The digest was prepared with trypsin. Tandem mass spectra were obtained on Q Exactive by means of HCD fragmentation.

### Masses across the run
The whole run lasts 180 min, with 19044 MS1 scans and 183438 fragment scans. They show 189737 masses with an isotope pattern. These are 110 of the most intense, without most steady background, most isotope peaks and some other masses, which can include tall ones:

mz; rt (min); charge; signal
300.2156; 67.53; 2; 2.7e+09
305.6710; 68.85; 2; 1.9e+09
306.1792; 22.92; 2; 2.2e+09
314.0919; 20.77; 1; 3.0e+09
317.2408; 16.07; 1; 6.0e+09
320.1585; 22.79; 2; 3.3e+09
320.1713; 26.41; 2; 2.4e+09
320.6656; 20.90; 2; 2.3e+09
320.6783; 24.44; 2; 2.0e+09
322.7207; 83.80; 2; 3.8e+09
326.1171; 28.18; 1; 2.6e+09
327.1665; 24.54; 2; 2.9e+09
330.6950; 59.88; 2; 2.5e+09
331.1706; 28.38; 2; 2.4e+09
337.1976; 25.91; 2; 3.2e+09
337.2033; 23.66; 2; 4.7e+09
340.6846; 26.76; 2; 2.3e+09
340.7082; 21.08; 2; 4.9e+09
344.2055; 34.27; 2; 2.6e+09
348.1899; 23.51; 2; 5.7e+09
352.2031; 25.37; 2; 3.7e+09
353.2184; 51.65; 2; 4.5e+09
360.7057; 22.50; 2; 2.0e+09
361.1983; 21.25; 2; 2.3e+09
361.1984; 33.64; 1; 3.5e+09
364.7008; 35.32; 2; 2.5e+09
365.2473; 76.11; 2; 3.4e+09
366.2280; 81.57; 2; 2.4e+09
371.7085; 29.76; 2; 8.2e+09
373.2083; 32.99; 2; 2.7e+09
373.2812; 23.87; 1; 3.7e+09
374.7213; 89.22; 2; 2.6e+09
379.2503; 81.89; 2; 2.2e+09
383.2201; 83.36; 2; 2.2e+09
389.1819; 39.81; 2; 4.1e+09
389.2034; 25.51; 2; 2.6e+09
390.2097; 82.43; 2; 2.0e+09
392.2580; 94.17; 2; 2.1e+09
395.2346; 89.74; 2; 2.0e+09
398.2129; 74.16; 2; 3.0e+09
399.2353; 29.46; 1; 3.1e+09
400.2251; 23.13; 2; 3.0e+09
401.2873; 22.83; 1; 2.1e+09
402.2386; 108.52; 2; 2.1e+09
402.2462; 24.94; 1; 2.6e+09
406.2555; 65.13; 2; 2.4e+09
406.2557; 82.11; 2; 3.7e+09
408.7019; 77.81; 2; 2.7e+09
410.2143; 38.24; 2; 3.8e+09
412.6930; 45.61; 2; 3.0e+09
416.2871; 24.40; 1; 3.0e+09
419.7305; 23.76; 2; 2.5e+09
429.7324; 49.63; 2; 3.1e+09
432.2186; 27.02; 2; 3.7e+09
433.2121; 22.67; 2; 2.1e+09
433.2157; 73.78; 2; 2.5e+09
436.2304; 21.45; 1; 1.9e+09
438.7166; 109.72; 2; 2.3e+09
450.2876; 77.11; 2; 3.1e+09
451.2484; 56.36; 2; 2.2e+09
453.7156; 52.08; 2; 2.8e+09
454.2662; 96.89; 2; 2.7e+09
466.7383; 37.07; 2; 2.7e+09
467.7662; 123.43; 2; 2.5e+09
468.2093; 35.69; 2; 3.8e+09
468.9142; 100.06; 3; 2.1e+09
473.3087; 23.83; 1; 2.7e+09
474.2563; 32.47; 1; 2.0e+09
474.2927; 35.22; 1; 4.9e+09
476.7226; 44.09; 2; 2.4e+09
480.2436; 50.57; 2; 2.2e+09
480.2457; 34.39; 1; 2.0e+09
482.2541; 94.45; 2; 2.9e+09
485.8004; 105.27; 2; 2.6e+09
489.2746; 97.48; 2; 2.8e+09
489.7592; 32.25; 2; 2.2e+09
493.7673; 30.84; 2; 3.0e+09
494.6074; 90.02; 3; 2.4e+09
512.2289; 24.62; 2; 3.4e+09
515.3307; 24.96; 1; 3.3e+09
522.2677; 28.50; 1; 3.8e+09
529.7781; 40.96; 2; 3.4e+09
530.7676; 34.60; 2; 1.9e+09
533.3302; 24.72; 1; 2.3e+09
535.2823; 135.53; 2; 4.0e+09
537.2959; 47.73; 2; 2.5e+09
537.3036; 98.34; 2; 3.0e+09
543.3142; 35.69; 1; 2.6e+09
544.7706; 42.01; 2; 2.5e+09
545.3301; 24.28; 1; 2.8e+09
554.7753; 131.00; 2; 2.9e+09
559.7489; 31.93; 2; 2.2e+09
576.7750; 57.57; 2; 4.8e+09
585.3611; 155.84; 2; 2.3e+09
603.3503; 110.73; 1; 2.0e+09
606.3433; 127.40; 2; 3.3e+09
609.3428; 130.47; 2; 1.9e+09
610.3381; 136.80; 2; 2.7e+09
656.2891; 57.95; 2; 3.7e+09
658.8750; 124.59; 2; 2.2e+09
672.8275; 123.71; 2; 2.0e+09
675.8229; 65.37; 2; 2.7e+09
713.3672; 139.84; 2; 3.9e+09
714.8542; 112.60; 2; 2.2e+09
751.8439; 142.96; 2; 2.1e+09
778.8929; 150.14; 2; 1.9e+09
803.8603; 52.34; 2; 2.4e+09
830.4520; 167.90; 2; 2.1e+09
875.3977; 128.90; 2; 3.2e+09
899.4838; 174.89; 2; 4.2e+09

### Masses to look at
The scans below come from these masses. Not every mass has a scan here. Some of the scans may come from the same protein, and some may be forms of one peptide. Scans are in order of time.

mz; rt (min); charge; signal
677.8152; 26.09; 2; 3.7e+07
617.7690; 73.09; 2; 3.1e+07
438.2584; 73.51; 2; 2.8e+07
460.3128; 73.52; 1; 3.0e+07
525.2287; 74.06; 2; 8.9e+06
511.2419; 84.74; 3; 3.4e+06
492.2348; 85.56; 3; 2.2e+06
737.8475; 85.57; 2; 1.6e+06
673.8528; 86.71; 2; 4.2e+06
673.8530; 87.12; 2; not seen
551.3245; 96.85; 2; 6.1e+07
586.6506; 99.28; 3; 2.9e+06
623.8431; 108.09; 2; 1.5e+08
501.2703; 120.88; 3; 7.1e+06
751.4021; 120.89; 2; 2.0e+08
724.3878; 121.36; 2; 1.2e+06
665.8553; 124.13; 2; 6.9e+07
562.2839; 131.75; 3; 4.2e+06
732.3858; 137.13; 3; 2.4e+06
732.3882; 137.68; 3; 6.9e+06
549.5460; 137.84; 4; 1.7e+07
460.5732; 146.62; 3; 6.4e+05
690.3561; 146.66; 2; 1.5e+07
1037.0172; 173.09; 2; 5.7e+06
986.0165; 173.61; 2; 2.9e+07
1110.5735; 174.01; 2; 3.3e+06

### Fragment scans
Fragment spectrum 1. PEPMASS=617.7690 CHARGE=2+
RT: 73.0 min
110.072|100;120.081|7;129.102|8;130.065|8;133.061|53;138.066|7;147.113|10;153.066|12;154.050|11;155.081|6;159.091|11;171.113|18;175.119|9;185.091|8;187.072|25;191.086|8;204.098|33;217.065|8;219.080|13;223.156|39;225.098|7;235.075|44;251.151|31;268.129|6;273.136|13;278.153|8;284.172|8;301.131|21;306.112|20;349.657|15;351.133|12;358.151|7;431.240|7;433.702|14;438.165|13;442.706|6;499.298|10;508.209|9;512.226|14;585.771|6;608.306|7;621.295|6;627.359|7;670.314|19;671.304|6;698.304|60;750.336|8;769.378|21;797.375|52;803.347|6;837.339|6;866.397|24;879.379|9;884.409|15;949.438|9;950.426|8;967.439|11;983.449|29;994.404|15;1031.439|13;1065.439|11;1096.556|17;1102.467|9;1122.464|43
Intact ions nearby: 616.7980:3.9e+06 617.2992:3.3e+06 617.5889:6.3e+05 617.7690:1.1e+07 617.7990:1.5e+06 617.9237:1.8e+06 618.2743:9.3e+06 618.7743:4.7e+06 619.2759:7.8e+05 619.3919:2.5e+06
Possible identities:
* HYGPGWVSM[Oxidation]AN [very strong, 99%]
Fragment assignments:
- y1, 133.061
- y2, 204.098
- y3, 351.133
- y4, 438.165
- b2, 301.131
- b3, 358.151
- b5, 512.226
- b6, 698.304
- b6++, 349.657
- b7, 797.375
- b8, 884.409
- b8++, 442.706
- b9, 1031.439
- b10, 1102.467
- y2-NH3, 187.072
- b8-H2O, 866.397
- b8-H2O++, 433.702
- b9-CH4SO, 967.439
- a2, 273.136
- a6, 670.314
- a7, 769.378
- parent-CH4SO++, 585.771
- internal-GP, 155.081
- internal-M[Oxidation]A-CO, 191.086
- internal-SM[Oxidation]-H2O, 217.065
- internal-M[Oxidation]A, 219.080
- internal-SM[Oxidation], 235.075
- internal-SM[Oxidation]A, 306.112
- imm H, 110.072
- imm W, 159.091

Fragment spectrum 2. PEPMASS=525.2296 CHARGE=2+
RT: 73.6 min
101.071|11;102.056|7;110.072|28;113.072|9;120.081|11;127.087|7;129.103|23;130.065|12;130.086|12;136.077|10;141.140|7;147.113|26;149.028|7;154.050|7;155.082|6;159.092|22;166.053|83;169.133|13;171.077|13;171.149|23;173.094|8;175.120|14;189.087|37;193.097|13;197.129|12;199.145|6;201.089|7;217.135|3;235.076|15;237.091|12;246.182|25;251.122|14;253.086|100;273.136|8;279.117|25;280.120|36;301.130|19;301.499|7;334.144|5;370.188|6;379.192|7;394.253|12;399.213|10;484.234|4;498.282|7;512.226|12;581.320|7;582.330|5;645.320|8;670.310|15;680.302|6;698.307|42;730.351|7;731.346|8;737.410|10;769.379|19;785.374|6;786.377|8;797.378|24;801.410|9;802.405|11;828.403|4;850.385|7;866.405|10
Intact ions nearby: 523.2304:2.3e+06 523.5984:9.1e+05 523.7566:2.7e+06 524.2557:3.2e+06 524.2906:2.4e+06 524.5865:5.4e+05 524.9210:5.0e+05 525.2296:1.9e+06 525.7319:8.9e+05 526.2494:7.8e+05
Relative to scan 1, this peptide measures about 185.08 Da lighter. The peaks in common include scan 1's b2, b5, b6 and b7. Shifted by that mass: that scan's y3 to 166.053 (y1 here), y4 to 253.086 (y2 here).
Possible identities:
* HYGPGWVSM[Oxidation] [very strong, 99%]
Fragment assignments:
- y1, 166.053
- y2, 253.086
- b2, 301.130
- b5, 512.226
- b6, 698.307
- b7, 797.378
- y1-CH4SO, 102.056
- y2-CH4SO, 189.087
- y2-H2O, 235.076
- y3-H2O, 334.144
- a2, 273.136
- a5, 484.234
- a6, 670.310
- a7, 769.379
- imm H, 110.072
- imm Y, 136.077
- imm W, 159.092

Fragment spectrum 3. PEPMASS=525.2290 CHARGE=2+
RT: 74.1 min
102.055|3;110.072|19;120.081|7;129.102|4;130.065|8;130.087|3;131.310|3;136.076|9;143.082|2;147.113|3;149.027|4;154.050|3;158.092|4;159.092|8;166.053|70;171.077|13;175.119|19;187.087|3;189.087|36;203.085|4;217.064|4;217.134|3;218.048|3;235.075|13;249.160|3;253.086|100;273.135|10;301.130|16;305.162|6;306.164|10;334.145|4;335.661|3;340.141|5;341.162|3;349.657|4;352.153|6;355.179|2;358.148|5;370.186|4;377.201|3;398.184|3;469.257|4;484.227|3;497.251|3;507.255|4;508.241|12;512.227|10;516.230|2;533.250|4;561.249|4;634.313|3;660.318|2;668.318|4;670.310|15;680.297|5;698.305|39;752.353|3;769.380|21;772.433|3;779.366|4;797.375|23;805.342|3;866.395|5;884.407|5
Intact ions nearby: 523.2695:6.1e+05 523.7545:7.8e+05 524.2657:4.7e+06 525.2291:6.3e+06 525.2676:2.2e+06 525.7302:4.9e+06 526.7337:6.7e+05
Same precursor as scan 2. The peaks in common include that scan's b2, b5, b6, b7, y1 and y2.
Possible identities:
* HYGPGWVSM[Oxidation] [very strong, 99%]
Fragment assignments:
- y1, 166.053
- y2, 253.086
- y3, 352.153
- b2, 301.130
- b3, 358.148
- b5, 512.227
- b6, 698.305
- b6++, 349.657
- b7, 797.375
- b8, 884.407
- y1-CH4SO, 102.055
- y2-CH4SO, 189.087
- y2-H2O, 235.075
- y3-H2O, 334.145
- b3-H2O, 340.141
- b6-H2O, 680.297
- b7-H2O, 779.366
- b8-H2O, 866.395
- a2, 273.135
- a6, 670.310
- a7, 769.380
- parent-H2O++, 516.230
- internal-PGW, 341.162
- internal-GPGW, 398.184
- imm H, 110.072
- imm Y, 136.076
- imm W, 159.092

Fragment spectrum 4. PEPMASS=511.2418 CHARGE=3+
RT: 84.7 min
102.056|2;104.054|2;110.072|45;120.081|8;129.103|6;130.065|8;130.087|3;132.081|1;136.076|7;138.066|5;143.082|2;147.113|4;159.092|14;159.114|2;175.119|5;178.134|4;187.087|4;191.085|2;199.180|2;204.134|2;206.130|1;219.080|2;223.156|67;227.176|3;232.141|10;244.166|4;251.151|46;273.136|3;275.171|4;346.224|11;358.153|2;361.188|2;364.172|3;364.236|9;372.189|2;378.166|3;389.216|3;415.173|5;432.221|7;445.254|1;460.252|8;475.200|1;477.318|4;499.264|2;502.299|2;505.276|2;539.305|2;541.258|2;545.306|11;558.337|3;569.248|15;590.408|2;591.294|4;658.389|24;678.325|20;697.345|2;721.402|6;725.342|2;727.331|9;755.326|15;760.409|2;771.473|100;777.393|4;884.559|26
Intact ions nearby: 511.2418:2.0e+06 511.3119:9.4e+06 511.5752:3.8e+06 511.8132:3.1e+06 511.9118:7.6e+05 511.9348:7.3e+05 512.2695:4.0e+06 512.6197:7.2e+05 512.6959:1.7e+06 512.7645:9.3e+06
Possible identities:
* [Carbamidomethyl]-HYGPGWVSMANAGK [weak, 50%]
* H[Carbamidomethyl]YGPGWVSMANAGK [very weak, 25%]
Fragment assignments for the leading candidate:
- y1, 147.113
- y2, 204.134
- y3, 275.171
- y4, 389.216
- y5, 460.252
- y6, 591.294
- y7, 678.325
- y8, 777.393
- b2, 358.153
- b3, 415.173
- b5, 569.248
- b6, 755.326
- b6++, 378.166
- y1-H2O, 129.103
- y1-NH3, 130.087
- y4-NH3, 372.189
- a6, 727.331
- imm M, 104.054
- imm H, 110.072
- imm Y, 136.076
- imm W, 159.092

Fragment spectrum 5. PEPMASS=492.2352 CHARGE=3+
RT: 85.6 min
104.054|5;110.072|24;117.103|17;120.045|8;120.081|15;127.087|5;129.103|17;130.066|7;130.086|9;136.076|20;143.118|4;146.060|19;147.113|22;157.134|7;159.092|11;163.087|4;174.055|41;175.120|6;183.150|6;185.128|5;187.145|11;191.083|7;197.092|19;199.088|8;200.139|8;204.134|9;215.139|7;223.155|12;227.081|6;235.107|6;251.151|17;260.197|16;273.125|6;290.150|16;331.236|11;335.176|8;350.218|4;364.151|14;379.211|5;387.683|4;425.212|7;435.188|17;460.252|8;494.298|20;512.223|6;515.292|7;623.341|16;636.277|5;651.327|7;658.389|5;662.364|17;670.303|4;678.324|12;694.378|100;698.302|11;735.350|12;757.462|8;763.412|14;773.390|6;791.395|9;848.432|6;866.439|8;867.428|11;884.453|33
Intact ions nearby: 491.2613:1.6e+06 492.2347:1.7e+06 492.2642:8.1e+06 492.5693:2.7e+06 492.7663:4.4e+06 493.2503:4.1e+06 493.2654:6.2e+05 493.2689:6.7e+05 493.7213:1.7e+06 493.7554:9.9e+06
Compared with scan 1, this peptide measures about 240.16 Da heavier. Recurring here: scan 1's b5 and b6. Shifted by that mass: scan 1's y4 to 678.324 (y7 here).
Possible identities:
* HYGPGWVSMANAGK [strong, 90%]
Fragment assignments:
- y1, 147.113
- y2, 204.134
- y5, 460.252
- y7, 678.324
- b5, 512.223
- b6, 698.302
- b12++, 636.277
- y1-H2O, 129.103
- y1-NH3, 130.086
- imm M, 104.054
- imm H, 110.072
- imm Y, 136.076
- imm W, 159.092

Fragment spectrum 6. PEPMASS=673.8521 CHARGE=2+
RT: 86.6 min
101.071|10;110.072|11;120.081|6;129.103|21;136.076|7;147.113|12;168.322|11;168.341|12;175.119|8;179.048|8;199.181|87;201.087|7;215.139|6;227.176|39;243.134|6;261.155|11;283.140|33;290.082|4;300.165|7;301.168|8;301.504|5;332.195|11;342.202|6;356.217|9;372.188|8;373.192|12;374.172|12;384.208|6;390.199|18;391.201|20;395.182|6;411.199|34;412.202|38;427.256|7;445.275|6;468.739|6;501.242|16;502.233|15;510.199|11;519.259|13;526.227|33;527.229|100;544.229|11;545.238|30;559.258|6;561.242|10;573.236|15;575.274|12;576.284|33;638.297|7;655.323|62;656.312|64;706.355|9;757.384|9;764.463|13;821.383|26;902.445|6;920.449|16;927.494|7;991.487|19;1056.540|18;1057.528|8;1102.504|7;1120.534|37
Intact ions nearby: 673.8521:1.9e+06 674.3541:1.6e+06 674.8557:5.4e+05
Possible identities:
* LIEAVDNM[Oxidation]LANK [very strong, 99%]
Fragment assignments:
- y1, 147.113
- y2, 261.155
- y3, 332.195
- y4, 445.275
- y6, 706.355
- y7, 821.383
- y7++, 411.199
- y8, 920.449
- y9, 991.487
- y10, 1120.534
- b2, 227.176
- b3, 356.217
- b4, 427.256
- y1-H2O, 129.103
- y7-CH4SO, 757.384
- y9-CH4SO, 927.494
- y10-H2O, 1102.504
- a2, 199.181

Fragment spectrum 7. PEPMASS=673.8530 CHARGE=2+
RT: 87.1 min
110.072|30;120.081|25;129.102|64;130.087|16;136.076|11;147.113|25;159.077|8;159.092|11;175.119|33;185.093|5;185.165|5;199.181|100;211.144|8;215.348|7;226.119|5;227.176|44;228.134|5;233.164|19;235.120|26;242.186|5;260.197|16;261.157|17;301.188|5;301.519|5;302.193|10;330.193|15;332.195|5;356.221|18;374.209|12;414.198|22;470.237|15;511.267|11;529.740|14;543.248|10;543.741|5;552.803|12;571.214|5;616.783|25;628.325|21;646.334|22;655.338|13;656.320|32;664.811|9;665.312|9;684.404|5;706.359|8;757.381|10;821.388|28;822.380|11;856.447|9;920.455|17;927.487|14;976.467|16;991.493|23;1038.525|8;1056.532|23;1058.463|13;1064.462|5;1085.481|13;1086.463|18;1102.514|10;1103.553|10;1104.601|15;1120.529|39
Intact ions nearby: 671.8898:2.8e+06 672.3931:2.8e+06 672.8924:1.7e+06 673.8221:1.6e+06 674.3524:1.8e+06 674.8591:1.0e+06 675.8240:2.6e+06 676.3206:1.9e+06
The same precursor as scan 6. The peaks in common include that scan's y1, y2, y3, y6, y7, y8, y9 and y10.
Possible identities:
* LIEAVDNM[Oxidation]LANK [very strong, 98%]
Fragment assignments:
- y1, 147.113
- y2, 261.157
- y3, 332.195
- y6, 706.359
- y7, 821.388
- y8, 920.455
- y9, 991.493
- y10, 1120.529
- b2, 227.176
- b3, 356.221
- y1-H2O, 129.102
- y1-NH3, 130.087
- y10-CH4SO, 1056.532
- y10-H2O, 1102.514
- a2, 199.181

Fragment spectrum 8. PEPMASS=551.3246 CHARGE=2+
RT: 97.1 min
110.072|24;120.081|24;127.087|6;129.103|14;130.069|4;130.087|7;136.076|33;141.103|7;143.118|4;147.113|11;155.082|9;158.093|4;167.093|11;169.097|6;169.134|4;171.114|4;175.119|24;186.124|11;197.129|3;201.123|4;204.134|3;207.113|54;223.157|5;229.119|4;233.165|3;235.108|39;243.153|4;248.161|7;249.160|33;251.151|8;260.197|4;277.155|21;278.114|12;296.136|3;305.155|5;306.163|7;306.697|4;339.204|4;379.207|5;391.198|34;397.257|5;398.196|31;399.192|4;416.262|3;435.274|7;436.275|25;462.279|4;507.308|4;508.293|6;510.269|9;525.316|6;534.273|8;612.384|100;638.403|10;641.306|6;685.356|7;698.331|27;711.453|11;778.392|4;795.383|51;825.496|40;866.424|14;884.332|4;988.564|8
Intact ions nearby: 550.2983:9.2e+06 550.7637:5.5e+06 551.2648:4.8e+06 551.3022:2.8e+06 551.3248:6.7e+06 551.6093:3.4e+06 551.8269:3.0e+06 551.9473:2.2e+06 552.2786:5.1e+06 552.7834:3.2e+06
Possible identities:
* IYNVPVAAVR [very strong, 99%]
Fragment assignments:
- y1, 175.119
- y4, 416.262
- y6, 612.384
- y6++, 306.697
- y7, 711.453
- y8, 825.496
- y9, 988.564
- b2, 277.155
- b3, 391.198
- y1-NH3, 158.093
- a2, 249.160
- internal-PVAA, 339.204
- imm Y, 136.076

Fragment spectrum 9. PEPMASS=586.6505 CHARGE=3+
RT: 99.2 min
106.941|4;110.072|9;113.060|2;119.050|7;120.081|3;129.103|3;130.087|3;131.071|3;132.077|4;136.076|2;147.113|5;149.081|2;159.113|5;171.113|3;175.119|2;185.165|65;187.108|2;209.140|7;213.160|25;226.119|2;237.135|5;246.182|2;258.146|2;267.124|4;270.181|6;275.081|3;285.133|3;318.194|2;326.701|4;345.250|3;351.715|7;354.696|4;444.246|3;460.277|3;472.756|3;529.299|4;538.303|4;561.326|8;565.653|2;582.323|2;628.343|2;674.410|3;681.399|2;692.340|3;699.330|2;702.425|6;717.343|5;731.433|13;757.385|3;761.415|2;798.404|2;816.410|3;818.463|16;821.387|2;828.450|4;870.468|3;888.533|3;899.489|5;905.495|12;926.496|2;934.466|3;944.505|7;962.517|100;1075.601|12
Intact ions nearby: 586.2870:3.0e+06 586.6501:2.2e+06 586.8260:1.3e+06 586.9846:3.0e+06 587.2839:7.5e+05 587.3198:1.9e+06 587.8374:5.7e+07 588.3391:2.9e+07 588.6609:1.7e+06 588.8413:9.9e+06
Possible identities:
* HVVFGK[Carbamidomethyl]VLEGM[Oxidation]DVVR [very weak, 35%]
Fragment assignments:
- y1, 175.119
- y6, 692.340
- y7, 821.387
- y8, 934.466
- y13++, 761.415
- b2, 237.135
- y6-CH4SO, 628.343
- y7-CH4SO, 757.385
- y8-CH4SO, 870.468
- b3-H2O, 318.194
- b6-NH3++, 354.696
- b8-H2O++, 460.277
- a2, 209.140
- imm H, 110.072
- imm F, 120.081

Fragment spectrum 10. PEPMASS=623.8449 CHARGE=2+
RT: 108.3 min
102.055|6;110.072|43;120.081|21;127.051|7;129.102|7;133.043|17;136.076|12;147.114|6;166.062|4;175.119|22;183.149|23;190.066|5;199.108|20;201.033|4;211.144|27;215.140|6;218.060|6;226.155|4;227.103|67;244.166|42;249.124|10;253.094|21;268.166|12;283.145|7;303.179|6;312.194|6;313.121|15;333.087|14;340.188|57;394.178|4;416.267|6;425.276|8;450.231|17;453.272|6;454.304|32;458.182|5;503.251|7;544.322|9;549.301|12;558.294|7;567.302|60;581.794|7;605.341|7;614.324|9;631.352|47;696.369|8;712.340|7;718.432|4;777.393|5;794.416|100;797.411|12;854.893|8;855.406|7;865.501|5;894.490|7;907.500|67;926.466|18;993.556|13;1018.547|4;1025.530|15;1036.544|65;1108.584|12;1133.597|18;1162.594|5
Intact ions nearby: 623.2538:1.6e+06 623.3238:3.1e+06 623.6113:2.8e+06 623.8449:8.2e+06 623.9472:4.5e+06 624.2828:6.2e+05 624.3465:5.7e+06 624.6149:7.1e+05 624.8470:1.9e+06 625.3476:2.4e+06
Possible identities:
* LPEIYSQLQR [very strong, 99%]
Fragment assignments:
- y1, 175.119
- y2, 303.179
- y3, 416.267
- y4, 544.322
- y5, 631.352
- y6, 794.416
- y7, 907.500
- y8, 1036.544
- y9, 1133.597
- y9++, 567.302
- b2, 211.144
- b3, 340.188
- b4, 453.272
- y5-NH3, 614.324
- y6-NH3, 777.393
- y9-H2O++, 558.294
- a2, 183.149
- a3, 312.194
- a4, 425.276
- internal-PE-CO, 199.108
- internal-PE, 227.103
- internal-PEIY, 503.251
- imm E, 102.055
- imm Y, 136.076
Probable second peptide in the scan: C[Carbamidomethyl]GDLC[Carbamidomethyl]THVETFVSSTR, charge 3, m/z 623.61; its peaks: b2 218.060, b3 333.087, y4 450.231, y5 549.301, y6 696.369, y7 797.411, y8 926.466, y9 1025.530, y10 1162.594

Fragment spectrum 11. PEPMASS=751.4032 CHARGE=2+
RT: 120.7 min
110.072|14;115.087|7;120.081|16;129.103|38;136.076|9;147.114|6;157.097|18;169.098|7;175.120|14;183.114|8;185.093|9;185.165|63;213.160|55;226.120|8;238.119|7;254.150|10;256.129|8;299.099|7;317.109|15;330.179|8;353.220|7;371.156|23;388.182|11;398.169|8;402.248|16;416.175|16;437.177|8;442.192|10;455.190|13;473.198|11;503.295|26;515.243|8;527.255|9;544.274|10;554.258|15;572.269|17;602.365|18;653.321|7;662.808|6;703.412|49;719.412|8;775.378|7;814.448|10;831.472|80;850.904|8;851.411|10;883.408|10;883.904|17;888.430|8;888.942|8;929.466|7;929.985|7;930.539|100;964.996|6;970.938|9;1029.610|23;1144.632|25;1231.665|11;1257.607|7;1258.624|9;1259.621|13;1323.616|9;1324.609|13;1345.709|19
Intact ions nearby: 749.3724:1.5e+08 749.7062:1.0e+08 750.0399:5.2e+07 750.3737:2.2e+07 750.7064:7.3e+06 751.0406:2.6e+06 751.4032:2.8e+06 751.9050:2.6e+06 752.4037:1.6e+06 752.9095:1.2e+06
Possible identities:
* GVGGSDVVQTVTGGLR [very strong, 99%]
Fragment assignments:
- y1, 175.120
- y4, 402.248
- y5, 503.295
- y6, 602.365
- y7, 703.412
- y8, 831.472
- y9, 930.539
- y10, 1029.610
- y11, 1144.632
- y12, 1231.665
- y14, 1345.709
- b2, 157.097
- b6, 473.198
- b7, 572.269
- y8-NH3, 814.448
- b6-H2O, 455.190
- b7-H2O, 554.258
- b8-H2O, 653.321
- a2, 129.103
- a7, 544.274
- internal-GGSD, 317.109

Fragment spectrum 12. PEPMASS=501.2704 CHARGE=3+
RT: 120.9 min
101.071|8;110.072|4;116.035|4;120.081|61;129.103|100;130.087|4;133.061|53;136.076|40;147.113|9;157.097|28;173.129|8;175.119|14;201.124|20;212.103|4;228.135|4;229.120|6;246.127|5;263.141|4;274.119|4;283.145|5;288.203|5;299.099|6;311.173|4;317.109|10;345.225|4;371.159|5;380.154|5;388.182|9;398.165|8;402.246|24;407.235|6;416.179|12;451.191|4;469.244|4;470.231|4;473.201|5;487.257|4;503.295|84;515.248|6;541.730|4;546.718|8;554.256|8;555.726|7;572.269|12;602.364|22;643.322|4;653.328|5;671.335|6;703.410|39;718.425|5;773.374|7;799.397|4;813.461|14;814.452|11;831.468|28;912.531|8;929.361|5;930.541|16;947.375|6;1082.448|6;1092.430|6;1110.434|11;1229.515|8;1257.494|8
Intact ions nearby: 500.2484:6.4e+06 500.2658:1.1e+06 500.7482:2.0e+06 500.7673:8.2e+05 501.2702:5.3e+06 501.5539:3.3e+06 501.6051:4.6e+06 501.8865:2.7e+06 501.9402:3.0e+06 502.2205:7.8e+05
The same neutral mass as scan 11, at another charge and at about the same time. Recurring here: that scan's b7, y1, y4, y5, y6, y7, y8 and y9.
Possible identities:
* GVGGSDVVQTVTGGLR [very strong, 99%]
Fragment assignments:
- y1, 175.119
- y2, 288.203
- y3, 345.225
- y4, 402.246
- y5, 503.295
- y6, 602.364
- y7, 703.410
- y8, 831.468
- y9, 930.541
- b2, 157.097
- b6, 473.201
- b7, 572.269
- b8, 671.335
- b9, 799.397
- y8-H2O, 813.461
- y8-H2O++, 407.235
- y9-H2O, 912.531
- b7-H2O, 554.256
- b8-H2O, 653.328
- a2, 129.103
- internal-TV-CO, 173.129
- internal-TV, 201.124
- internal-VQ, 228.135
- internal-GGSD, 317.109
- imm Q, 101.071

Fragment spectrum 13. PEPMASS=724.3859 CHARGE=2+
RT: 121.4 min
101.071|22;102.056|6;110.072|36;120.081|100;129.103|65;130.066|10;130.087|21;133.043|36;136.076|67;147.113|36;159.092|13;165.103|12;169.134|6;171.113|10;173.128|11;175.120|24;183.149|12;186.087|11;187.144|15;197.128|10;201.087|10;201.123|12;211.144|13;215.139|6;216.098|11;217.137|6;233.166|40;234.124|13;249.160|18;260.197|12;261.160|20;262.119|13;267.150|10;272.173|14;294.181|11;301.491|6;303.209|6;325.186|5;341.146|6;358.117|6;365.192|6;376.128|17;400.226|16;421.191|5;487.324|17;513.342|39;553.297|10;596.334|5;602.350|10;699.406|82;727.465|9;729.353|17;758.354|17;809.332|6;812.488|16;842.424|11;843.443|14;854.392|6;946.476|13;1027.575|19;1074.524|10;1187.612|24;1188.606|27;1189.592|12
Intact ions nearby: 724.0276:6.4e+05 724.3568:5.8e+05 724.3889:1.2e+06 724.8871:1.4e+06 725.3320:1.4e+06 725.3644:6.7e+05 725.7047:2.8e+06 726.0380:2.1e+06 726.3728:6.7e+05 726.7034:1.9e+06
Possible identities:
* FLC[Carbamidomethyl]SQLPN[Deamidated]QVLK [very strong, 98%]
Fragment assignments:
- y1, 147.113
- y2, 260.197
- y4, 487.324
- y5, 602.350
- y6, 699.406
- y7, 812.488
- y9, 1027.575
- y10, 1187.612
- b2, 261.160
- b3, 421.191
- y1-H2O, 129.103
- y1-NH3, 130.087
- a2, 233.166
- internal-PN[Deamidated]Q, 341.146
- internal-C[Carbamidomethyl]SQ-H2O, 358.117
- internal-C[Carbamidomethyl]SQ, 376.128
- internal-PN[Deamidated]QVL, 553.297
- imm Q, 101.071
- imm F, 120.081
- imm C(cam), 133.043
- y10 isotope, 1188.606

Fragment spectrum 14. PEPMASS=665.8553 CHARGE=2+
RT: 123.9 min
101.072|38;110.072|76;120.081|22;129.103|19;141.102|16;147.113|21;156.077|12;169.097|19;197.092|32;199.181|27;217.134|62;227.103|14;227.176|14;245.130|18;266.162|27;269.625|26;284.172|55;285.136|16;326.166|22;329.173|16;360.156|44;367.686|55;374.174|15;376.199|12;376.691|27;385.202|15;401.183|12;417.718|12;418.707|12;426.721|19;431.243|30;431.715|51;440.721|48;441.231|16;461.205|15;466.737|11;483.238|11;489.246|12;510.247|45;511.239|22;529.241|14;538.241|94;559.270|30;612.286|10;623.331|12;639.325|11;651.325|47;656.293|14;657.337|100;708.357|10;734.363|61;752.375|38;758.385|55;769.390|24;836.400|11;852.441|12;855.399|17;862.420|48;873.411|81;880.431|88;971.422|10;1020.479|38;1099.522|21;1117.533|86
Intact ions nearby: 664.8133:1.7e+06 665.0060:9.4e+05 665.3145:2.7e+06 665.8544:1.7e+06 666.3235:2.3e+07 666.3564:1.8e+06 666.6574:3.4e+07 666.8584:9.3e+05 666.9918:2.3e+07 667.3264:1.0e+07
Possible identities:
* LIEAVDNMLANK [weak, 50%]
* FHRSVMGPKGSK [very weak, 5%]
Fragment assignments for the leading candidate:
- y1, 147.113
- b2, 227.176
- y1-H2O, 129.103
- b6-H2O, 623.331
- a2, 199.181
- parent-NH3++, 657.337

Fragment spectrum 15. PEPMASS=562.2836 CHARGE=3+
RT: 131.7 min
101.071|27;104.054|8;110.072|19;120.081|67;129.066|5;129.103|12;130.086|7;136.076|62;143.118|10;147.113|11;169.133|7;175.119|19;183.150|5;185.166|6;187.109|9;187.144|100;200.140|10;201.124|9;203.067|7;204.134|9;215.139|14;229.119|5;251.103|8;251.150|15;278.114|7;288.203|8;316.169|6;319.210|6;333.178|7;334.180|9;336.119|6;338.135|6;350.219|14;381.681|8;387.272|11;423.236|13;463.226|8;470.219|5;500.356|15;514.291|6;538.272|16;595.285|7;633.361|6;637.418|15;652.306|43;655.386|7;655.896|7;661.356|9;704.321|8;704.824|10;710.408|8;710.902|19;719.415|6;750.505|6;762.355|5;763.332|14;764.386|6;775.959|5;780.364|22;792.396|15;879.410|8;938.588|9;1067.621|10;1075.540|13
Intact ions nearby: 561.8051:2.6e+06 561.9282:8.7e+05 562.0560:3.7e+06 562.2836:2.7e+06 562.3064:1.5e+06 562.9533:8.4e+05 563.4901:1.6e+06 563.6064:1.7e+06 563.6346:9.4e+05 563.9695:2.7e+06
Possible identities:
* VIK[Carboxymethyl]DFMIQGGDFTR [moderate, 65%]
Fragment assignments:
- y1, 175.119
- y3, 423.236
- y5, 595.285
- y6, 652.306
- y7, 780.364
- b4, 514.291
- b5, 661.356
- b6, 792.396
- y7-H2O, 762.355
- y7-NH3, 763.332
- y7-H2O++, 381.681
- a2, 185.166
- a5, 633.361
- imm Q, 101.071
- imm M, 104.054
- imm F, 120.081

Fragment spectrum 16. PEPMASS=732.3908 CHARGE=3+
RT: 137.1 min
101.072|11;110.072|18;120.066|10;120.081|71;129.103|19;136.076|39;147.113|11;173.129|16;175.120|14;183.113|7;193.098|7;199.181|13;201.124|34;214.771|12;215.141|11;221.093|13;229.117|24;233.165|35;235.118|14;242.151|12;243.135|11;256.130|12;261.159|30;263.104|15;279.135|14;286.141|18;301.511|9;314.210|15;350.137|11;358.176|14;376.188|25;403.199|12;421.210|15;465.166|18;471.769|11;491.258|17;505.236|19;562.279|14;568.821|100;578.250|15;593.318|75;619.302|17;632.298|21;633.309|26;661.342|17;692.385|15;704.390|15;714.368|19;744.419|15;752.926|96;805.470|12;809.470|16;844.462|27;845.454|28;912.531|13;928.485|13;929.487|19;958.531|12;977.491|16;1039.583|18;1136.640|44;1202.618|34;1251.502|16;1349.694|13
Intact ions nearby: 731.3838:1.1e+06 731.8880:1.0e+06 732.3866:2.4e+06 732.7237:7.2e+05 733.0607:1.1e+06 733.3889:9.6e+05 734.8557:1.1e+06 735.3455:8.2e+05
Possible identities:
* LDGYELPGTLPPHLVPPSHR [very strong, 99%]
Fragment assignments:
- y1, 175.120
- y5, 593.318
- y6, 692.385
- y7, 805.470
- y8++, 471.769
- y9, 1039.583
- y10, 1136.640
- y10++, 568.821
- y13++, 704.390
- y14++, 752.926
- y15++, 809.470
- b2, 229.117
- b3, 286.141
- b5, 578.250
- y14-NH3++, 744.419
- a2, 201.124
- internal-GY-CO, 193.098
- internal-TL, 215.141
- internal-GY, 221.093
- internal-PH, 235.118
- internal-EL, 243.135
- internal-PGT, 256.130
- internal-GYE, 350.137
- internal-DGYE, 465.166
- imm H, 110.072
- imm Y, 136.076

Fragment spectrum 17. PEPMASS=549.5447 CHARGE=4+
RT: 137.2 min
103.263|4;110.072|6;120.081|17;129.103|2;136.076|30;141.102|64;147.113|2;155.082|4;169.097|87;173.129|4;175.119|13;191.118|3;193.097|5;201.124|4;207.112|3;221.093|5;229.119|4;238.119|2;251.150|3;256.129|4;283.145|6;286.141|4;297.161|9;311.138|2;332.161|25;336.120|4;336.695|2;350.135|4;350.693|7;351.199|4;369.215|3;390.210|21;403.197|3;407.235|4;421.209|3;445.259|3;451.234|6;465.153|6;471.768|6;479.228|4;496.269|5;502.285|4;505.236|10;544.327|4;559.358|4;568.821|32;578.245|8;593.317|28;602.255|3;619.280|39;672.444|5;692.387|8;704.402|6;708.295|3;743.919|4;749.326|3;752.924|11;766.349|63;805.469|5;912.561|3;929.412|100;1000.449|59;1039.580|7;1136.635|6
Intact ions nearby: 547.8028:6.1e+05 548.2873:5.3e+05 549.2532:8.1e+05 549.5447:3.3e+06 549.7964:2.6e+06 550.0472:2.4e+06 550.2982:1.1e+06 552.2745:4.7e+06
Same neutral mass as scan 16, in a different charge state and at about the same time. Shared peaks include that scan's y6, y7, y8++, y9, y10, y10++, y13++ and y14++.
Possible identities:
* LDGYELPGTLPPHLVPPSHR [very strong, 99%]
Fragment assignments:
- y1, 175.119
- y4, 496.269
- y5, 593.317
- y5++, 297.161
- y6, 692.387
- y7, 805.469
- y8++, 471.768
- y9, 1039.580
- y10, 1136.635
- y10++, 568.821
- y13++, 704.402
- y14++, 752.924
- y14+++, 502.285
- b2, 229.119
- b3, 286.141
- b5, 578.245
- y14-H2O++, 743.919
- a2, 201.124
- internal-PGT-H2O, 238.119
- internal-PGT, 256.129
- internal-DGY, 336.120
- internal-GYE, 350.135
- internal-LPGT, 369.215
- internal-LPPH, 445.259
- internal-PPHLV, 544.327
- imm H, 110.072
- imm Y, 136.076

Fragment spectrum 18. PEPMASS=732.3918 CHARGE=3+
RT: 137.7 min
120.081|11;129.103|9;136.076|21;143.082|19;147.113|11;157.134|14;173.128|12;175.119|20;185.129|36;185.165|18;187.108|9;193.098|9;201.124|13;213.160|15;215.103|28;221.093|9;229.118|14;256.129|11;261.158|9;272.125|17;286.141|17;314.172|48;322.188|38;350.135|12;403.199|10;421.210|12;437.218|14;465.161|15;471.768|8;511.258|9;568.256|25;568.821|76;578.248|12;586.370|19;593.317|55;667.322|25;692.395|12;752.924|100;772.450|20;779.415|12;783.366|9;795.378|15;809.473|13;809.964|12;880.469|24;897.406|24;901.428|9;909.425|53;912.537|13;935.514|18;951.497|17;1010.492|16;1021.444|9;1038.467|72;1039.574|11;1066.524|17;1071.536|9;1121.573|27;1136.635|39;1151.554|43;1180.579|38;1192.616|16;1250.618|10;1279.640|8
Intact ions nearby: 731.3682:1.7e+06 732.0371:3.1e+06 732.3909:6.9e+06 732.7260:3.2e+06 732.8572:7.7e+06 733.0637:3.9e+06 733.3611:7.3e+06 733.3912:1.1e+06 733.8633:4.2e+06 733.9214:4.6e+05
Same precursor as scan 16. Shared peaks include scan 16's y1, y5, y8++, y9, y10, y10++, y14++ and y15++.
Possible identities:
* LDGYELPGTLPPHLVPPSHR [very strong, 99%]
Fragment assignments:
- y1, 175.119
- y5, 593.317
- y8++, 471.768
- y9, 1039.574
- y10, 1136.635
- y10++, 568.821
- y14++, 752.924
- y15++, 809.473
- b2, 229.118
- b3, 286.141
- b5, 578.248
- a2, 201.124
- internal-PGT, 256.129
- internal-GYE, 350.135
- internal-DGYE, 465.161
- imm Y, 136.076
Probable second peptide in the scan: VDVLENQVMDFR, charge 2, m/z 732.86; its peaks: b2 215.103, b3 314.172, y2 322.188, y3 437.218, y4 568.256, y5 667.322, y6 795.378, y7 909.425, y8 1038.467, y9 1151.554, y10 1250.618

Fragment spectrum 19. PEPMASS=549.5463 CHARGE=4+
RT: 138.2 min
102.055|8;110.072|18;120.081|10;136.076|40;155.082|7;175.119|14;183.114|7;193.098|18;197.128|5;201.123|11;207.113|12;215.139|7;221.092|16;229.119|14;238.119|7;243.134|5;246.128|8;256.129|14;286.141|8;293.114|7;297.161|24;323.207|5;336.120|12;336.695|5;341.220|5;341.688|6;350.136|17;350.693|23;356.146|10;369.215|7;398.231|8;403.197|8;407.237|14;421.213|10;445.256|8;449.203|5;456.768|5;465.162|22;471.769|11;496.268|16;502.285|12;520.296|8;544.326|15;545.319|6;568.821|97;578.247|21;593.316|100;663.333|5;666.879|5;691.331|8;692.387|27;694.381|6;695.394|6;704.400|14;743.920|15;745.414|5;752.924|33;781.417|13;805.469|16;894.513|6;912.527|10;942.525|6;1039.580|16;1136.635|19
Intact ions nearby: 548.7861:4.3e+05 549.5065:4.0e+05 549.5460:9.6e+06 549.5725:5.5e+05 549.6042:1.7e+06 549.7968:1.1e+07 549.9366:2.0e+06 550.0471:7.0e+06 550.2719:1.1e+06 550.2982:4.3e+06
Same neutral mass as scan 18, in a different charge state. Shared peaks include that scan's b5, y1, y5, y8++, y9, y10, y10++ and y14++.
Possible identities:
* LDGYELPGTLPPHLVPPSHR [very strong, 99%]
Fragment assignments:
- y1, 175.119
- y4, 496.268
- y5, 593.316
- y5++, 297.161
- y6, 692.387
- y7, 805.469
- y8, 942.525
- y8++, 471.769
- y9, 1039.580
- y9++, 520.296
- y10, 1136.635
- y10++, 568.821
- y13++, 704.400
- y14++, 752.924
- y14+++, 502.285
- b2, 229.119
- b3, 286.141
- b4, 449.203
- b5, 578.247
- b6, 691.331
- y12-H2O++, 666.879
- y13-H2O++, 695.394
- y14-H2O++, 743.920
- a2, 201.123
- a6, 663.333
- internal-PG, 155.082
- internal-GY-CO, 193.098
- internal-VP, 197.128
- internal-TL, 215.139
- internal-GY, 221.092
- internal-PGT-H2O, 238.119
- internal-EL, 243.134
- internal-PGT, 256.129
- internal-YE, 293.114
- internal-DGY, 336.120
- internal-GYE, 350.136
- internal-LPGT, 369.215
- internal-LPPH, 445.256
- internal-DGYE, 465.162
- internal-PPHLV, 544.326
- imm E, 102.055
- imm H, 110.072
- imm Y, 136.076

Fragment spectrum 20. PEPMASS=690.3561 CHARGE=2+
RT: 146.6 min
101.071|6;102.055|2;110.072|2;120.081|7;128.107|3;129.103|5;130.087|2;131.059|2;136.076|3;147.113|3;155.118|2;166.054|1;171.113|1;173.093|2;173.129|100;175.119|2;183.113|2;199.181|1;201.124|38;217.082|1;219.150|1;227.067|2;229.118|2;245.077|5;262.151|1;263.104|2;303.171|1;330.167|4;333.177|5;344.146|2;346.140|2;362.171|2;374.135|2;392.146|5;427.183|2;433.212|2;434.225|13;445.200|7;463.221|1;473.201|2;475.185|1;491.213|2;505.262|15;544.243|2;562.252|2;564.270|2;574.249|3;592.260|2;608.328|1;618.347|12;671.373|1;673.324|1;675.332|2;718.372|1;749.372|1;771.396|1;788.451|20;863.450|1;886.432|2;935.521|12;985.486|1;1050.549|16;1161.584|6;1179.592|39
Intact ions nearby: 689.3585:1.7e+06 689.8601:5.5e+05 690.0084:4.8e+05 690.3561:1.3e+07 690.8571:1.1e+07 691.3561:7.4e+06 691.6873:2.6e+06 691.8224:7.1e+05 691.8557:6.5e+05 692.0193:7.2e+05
Possible identities:
* TVEN[Deamidated]FVALATGEK [very strong, 99%]
Fragment assignments:
- y1, 147.113
- y3, 333.177
- y4, 434.225
- y5, 505.262
- y6, 618.347
- y8, 788.451
- y9, 935.521
- y10, 1050.549
- y11, 1179.592
- b2, 201.124
- b3, 330.167
- b5, 592.260
- y1-H2O, 129.103
- y1-NH3, 130.087
- y7-H2O, 671.373
- y11-H2O, 1161.584
- b2-H2O, 183.113
- b4-H2O, 427.183
- b5-H2O, 574.249
- b6-H2O, 673.324
- a2, 173.129
- a5, 564.270
- internal-VA, 171.113
- internal-AT, 173.093
- internal-EN[Deamidated]-CO, 217.082
- internal-EN[Deamidated]-H2O, 227.067
- internal-VE, 229.118
- internal-EN[Deamidated], 245.077
- internal-N[Deamidated]F, 263.104
- internal-VEN[Deamidated], 344.146
- internal-N[Deamidated]FV, 362.171
- internal-EN[Deamidated]F-H2O, 374.135
- internal-EN[Deamidated]F, 392.146
- internal-N[Deamidated]FVA, 433.212
- internal-VEN[Deamidated]F, 491.213
- imm E, 102.055
- imm F, 120.081

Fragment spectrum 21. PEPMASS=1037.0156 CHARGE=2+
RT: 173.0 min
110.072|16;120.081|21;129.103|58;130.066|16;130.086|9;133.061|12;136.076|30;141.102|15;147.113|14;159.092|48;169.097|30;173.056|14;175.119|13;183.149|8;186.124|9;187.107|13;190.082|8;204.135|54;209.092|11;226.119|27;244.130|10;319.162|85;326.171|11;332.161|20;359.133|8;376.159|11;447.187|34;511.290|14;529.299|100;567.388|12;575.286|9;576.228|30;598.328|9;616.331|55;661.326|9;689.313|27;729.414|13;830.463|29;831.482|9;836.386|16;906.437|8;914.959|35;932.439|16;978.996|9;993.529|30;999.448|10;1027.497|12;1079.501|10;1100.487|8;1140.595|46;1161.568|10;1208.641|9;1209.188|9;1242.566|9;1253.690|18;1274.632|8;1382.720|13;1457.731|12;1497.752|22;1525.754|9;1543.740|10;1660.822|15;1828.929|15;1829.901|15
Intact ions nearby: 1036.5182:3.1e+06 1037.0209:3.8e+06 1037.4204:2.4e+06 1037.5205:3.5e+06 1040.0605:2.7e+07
Possible identities:
* DKPAYDEIFYTLSPIN[Deamidated]GK selected as M+1 [strong, 85%]
Fragment assignments:
- y1, 147.113
- y2, 204.135
- y3, 319.162
- y5, 529.299
- y6, 616.331
- y7, 729.414
- y8, 830.463
- y9, 993.529
- y10, 1140.595
- y11, 1253.690
- y12, 1382.720
- y13, 1497.752
- y14, 1660.822
- y16++, 914.959
- y17++, 978.996
- b2, 244.130
- b5, 575.286
- b8, 932.439
- b9, 1079.501
- b10, 1242.566
- b13, 1543.740
- y1-H2O, 129.103
- y1-NH3, 130.086
- y2-H2O, 186.124
- y2-NH3, 187.107
- y6-H2O, 598.328
- y16-NH3++, 906.437
- b2-H2O, 226.119
- internal-PA-CO, 141.102
- internal-PA, 169.097
- internal-N[Deamidated]G, 173.056
- internal-PIN[Deamidated], 326.171
- internal-PAY, 332.161
- internal-PAYD, 447.187
- internal-PAYDE, 576.228
- internal-PAYDEI, 689.313
- imm F, 120.081
- imm Y, 136.076

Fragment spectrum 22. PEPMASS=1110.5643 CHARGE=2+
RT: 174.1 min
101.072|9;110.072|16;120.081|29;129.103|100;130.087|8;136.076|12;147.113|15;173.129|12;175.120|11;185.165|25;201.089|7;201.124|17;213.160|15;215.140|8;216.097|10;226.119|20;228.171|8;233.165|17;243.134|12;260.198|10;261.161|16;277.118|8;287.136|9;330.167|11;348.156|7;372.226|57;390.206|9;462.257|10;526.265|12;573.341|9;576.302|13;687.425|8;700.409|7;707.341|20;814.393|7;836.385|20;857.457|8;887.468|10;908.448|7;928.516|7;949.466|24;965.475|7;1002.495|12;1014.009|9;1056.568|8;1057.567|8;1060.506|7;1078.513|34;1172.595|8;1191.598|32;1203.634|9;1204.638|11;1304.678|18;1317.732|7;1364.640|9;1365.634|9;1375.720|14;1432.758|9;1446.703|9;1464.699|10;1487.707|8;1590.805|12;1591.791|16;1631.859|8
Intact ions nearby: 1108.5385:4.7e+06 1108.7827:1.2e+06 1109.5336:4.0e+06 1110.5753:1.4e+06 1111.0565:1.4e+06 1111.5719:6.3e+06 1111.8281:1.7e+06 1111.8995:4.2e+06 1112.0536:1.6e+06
Possible identities:
* LFEAEAQDLFQDIQSLPQK [strong, 90%]
Fragment assignments:
- y1, 147.113
- y3, 372.226
- y6, 700.409
- y8, 928.516
- y9, 1056.568
- y10, 1203.634
- b2, 261.161
- b3, 390.206
- y1-H2O, 129.103
- y1-NH3, 130.087
- a2, 233.165
- imm Q, 101.072
- imm F, 120.081
- y9 isotope, 1057.567
- y10 isotope, 1204.638

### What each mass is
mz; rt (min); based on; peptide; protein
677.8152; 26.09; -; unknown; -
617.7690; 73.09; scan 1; HYGPGWVSM[Oxidation]AN; PPIB
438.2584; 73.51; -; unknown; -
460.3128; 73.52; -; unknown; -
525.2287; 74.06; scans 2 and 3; HYGPGWVSM[Oxidation]; PPIB
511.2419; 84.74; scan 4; [Carbamidomethyl]-HYGPGWVSMANAGK (only a guess); PPIB, if the peptide is right
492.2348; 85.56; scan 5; HYGPGWVSMANAGK; PPIB
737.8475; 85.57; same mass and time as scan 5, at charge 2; HYGPGWVSMANAGK; PPIB
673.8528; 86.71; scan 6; LIEAVDNM[Oxidation]LANK; EHD4
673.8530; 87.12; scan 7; LIEAVDNM[Oxidation]LANK; EHD4
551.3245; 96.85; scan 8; IYNVPVAAVR; MRPL23
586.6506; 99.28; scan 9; HVVFGK[Carbamidomethyl]VLEGM[Oxidation]DVVR (only a guess); PPIB, if the peptide is right
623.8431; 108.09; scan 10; LPEIYSQLQR; EHD4
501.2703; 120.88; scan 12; GVGGSDVVQTVTGGLR; EHD4
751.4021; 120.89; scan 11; GVGGSDVVQTVTGGLR; EHD4
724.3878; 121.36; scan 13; FLC[Carbamidomethyl]SQLPN[Deamidated]QVLK; EHD4
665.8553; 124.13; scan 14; LIEAVDNMLANK (uncertain); EHD4, if the peptide is right
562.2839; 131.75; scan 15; VIK[Carboxymethyl]DFMIQGGDFTR (uncertain); PPIB (or a close relative), if the peptide is right
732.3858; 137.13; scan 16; LDGYELPGTLPPHLVPPSHR; EHD4
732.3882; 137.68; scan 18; LDGYELPGTLPPHLVPPSHR; EHD4
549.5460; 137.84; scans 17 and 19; LDGYELPGTLPPHLVPPSHR; EHD4
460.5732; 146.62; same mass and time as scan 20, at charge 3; TVEN[Deamidated]FVALATGEK; PPIB (or a close relative)
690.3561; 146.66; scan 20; TVEN[Deamidated]FVALATGEK; PPIB (or a close relative)
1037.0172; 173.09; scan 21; DKPAYDEIFYTLSPIN[Deamidated]GK selected as M+1; EHD4
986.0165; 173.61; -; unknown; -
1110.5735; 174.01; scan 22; LFEAEAQDLFQDIQSLPQK; EHD4

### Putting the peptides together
- Scans 1, 2, 3, 5 and 20: 4 peptides of Peptidyl-prolyl cis-trans isomerase B (PPIB, P24367). These scans cover residues 63-75 and 123-136 of its 207 residues. 1 of the peptides could also come from a close relative. Scans 4, 9 and 15 may belong here too.
- Scans 6, 7, 10, 11, 12, 13, 16, 17, 18, 19, 21 and 22: 7 peptides of EH domain containing 4 (EHD4, F1NV47). These scans cover residues 15-30, 140-151, 274-292, 339-348, 382-393, 448-465 and 516-535 of its 542 residues. Scan 14 may belong here too.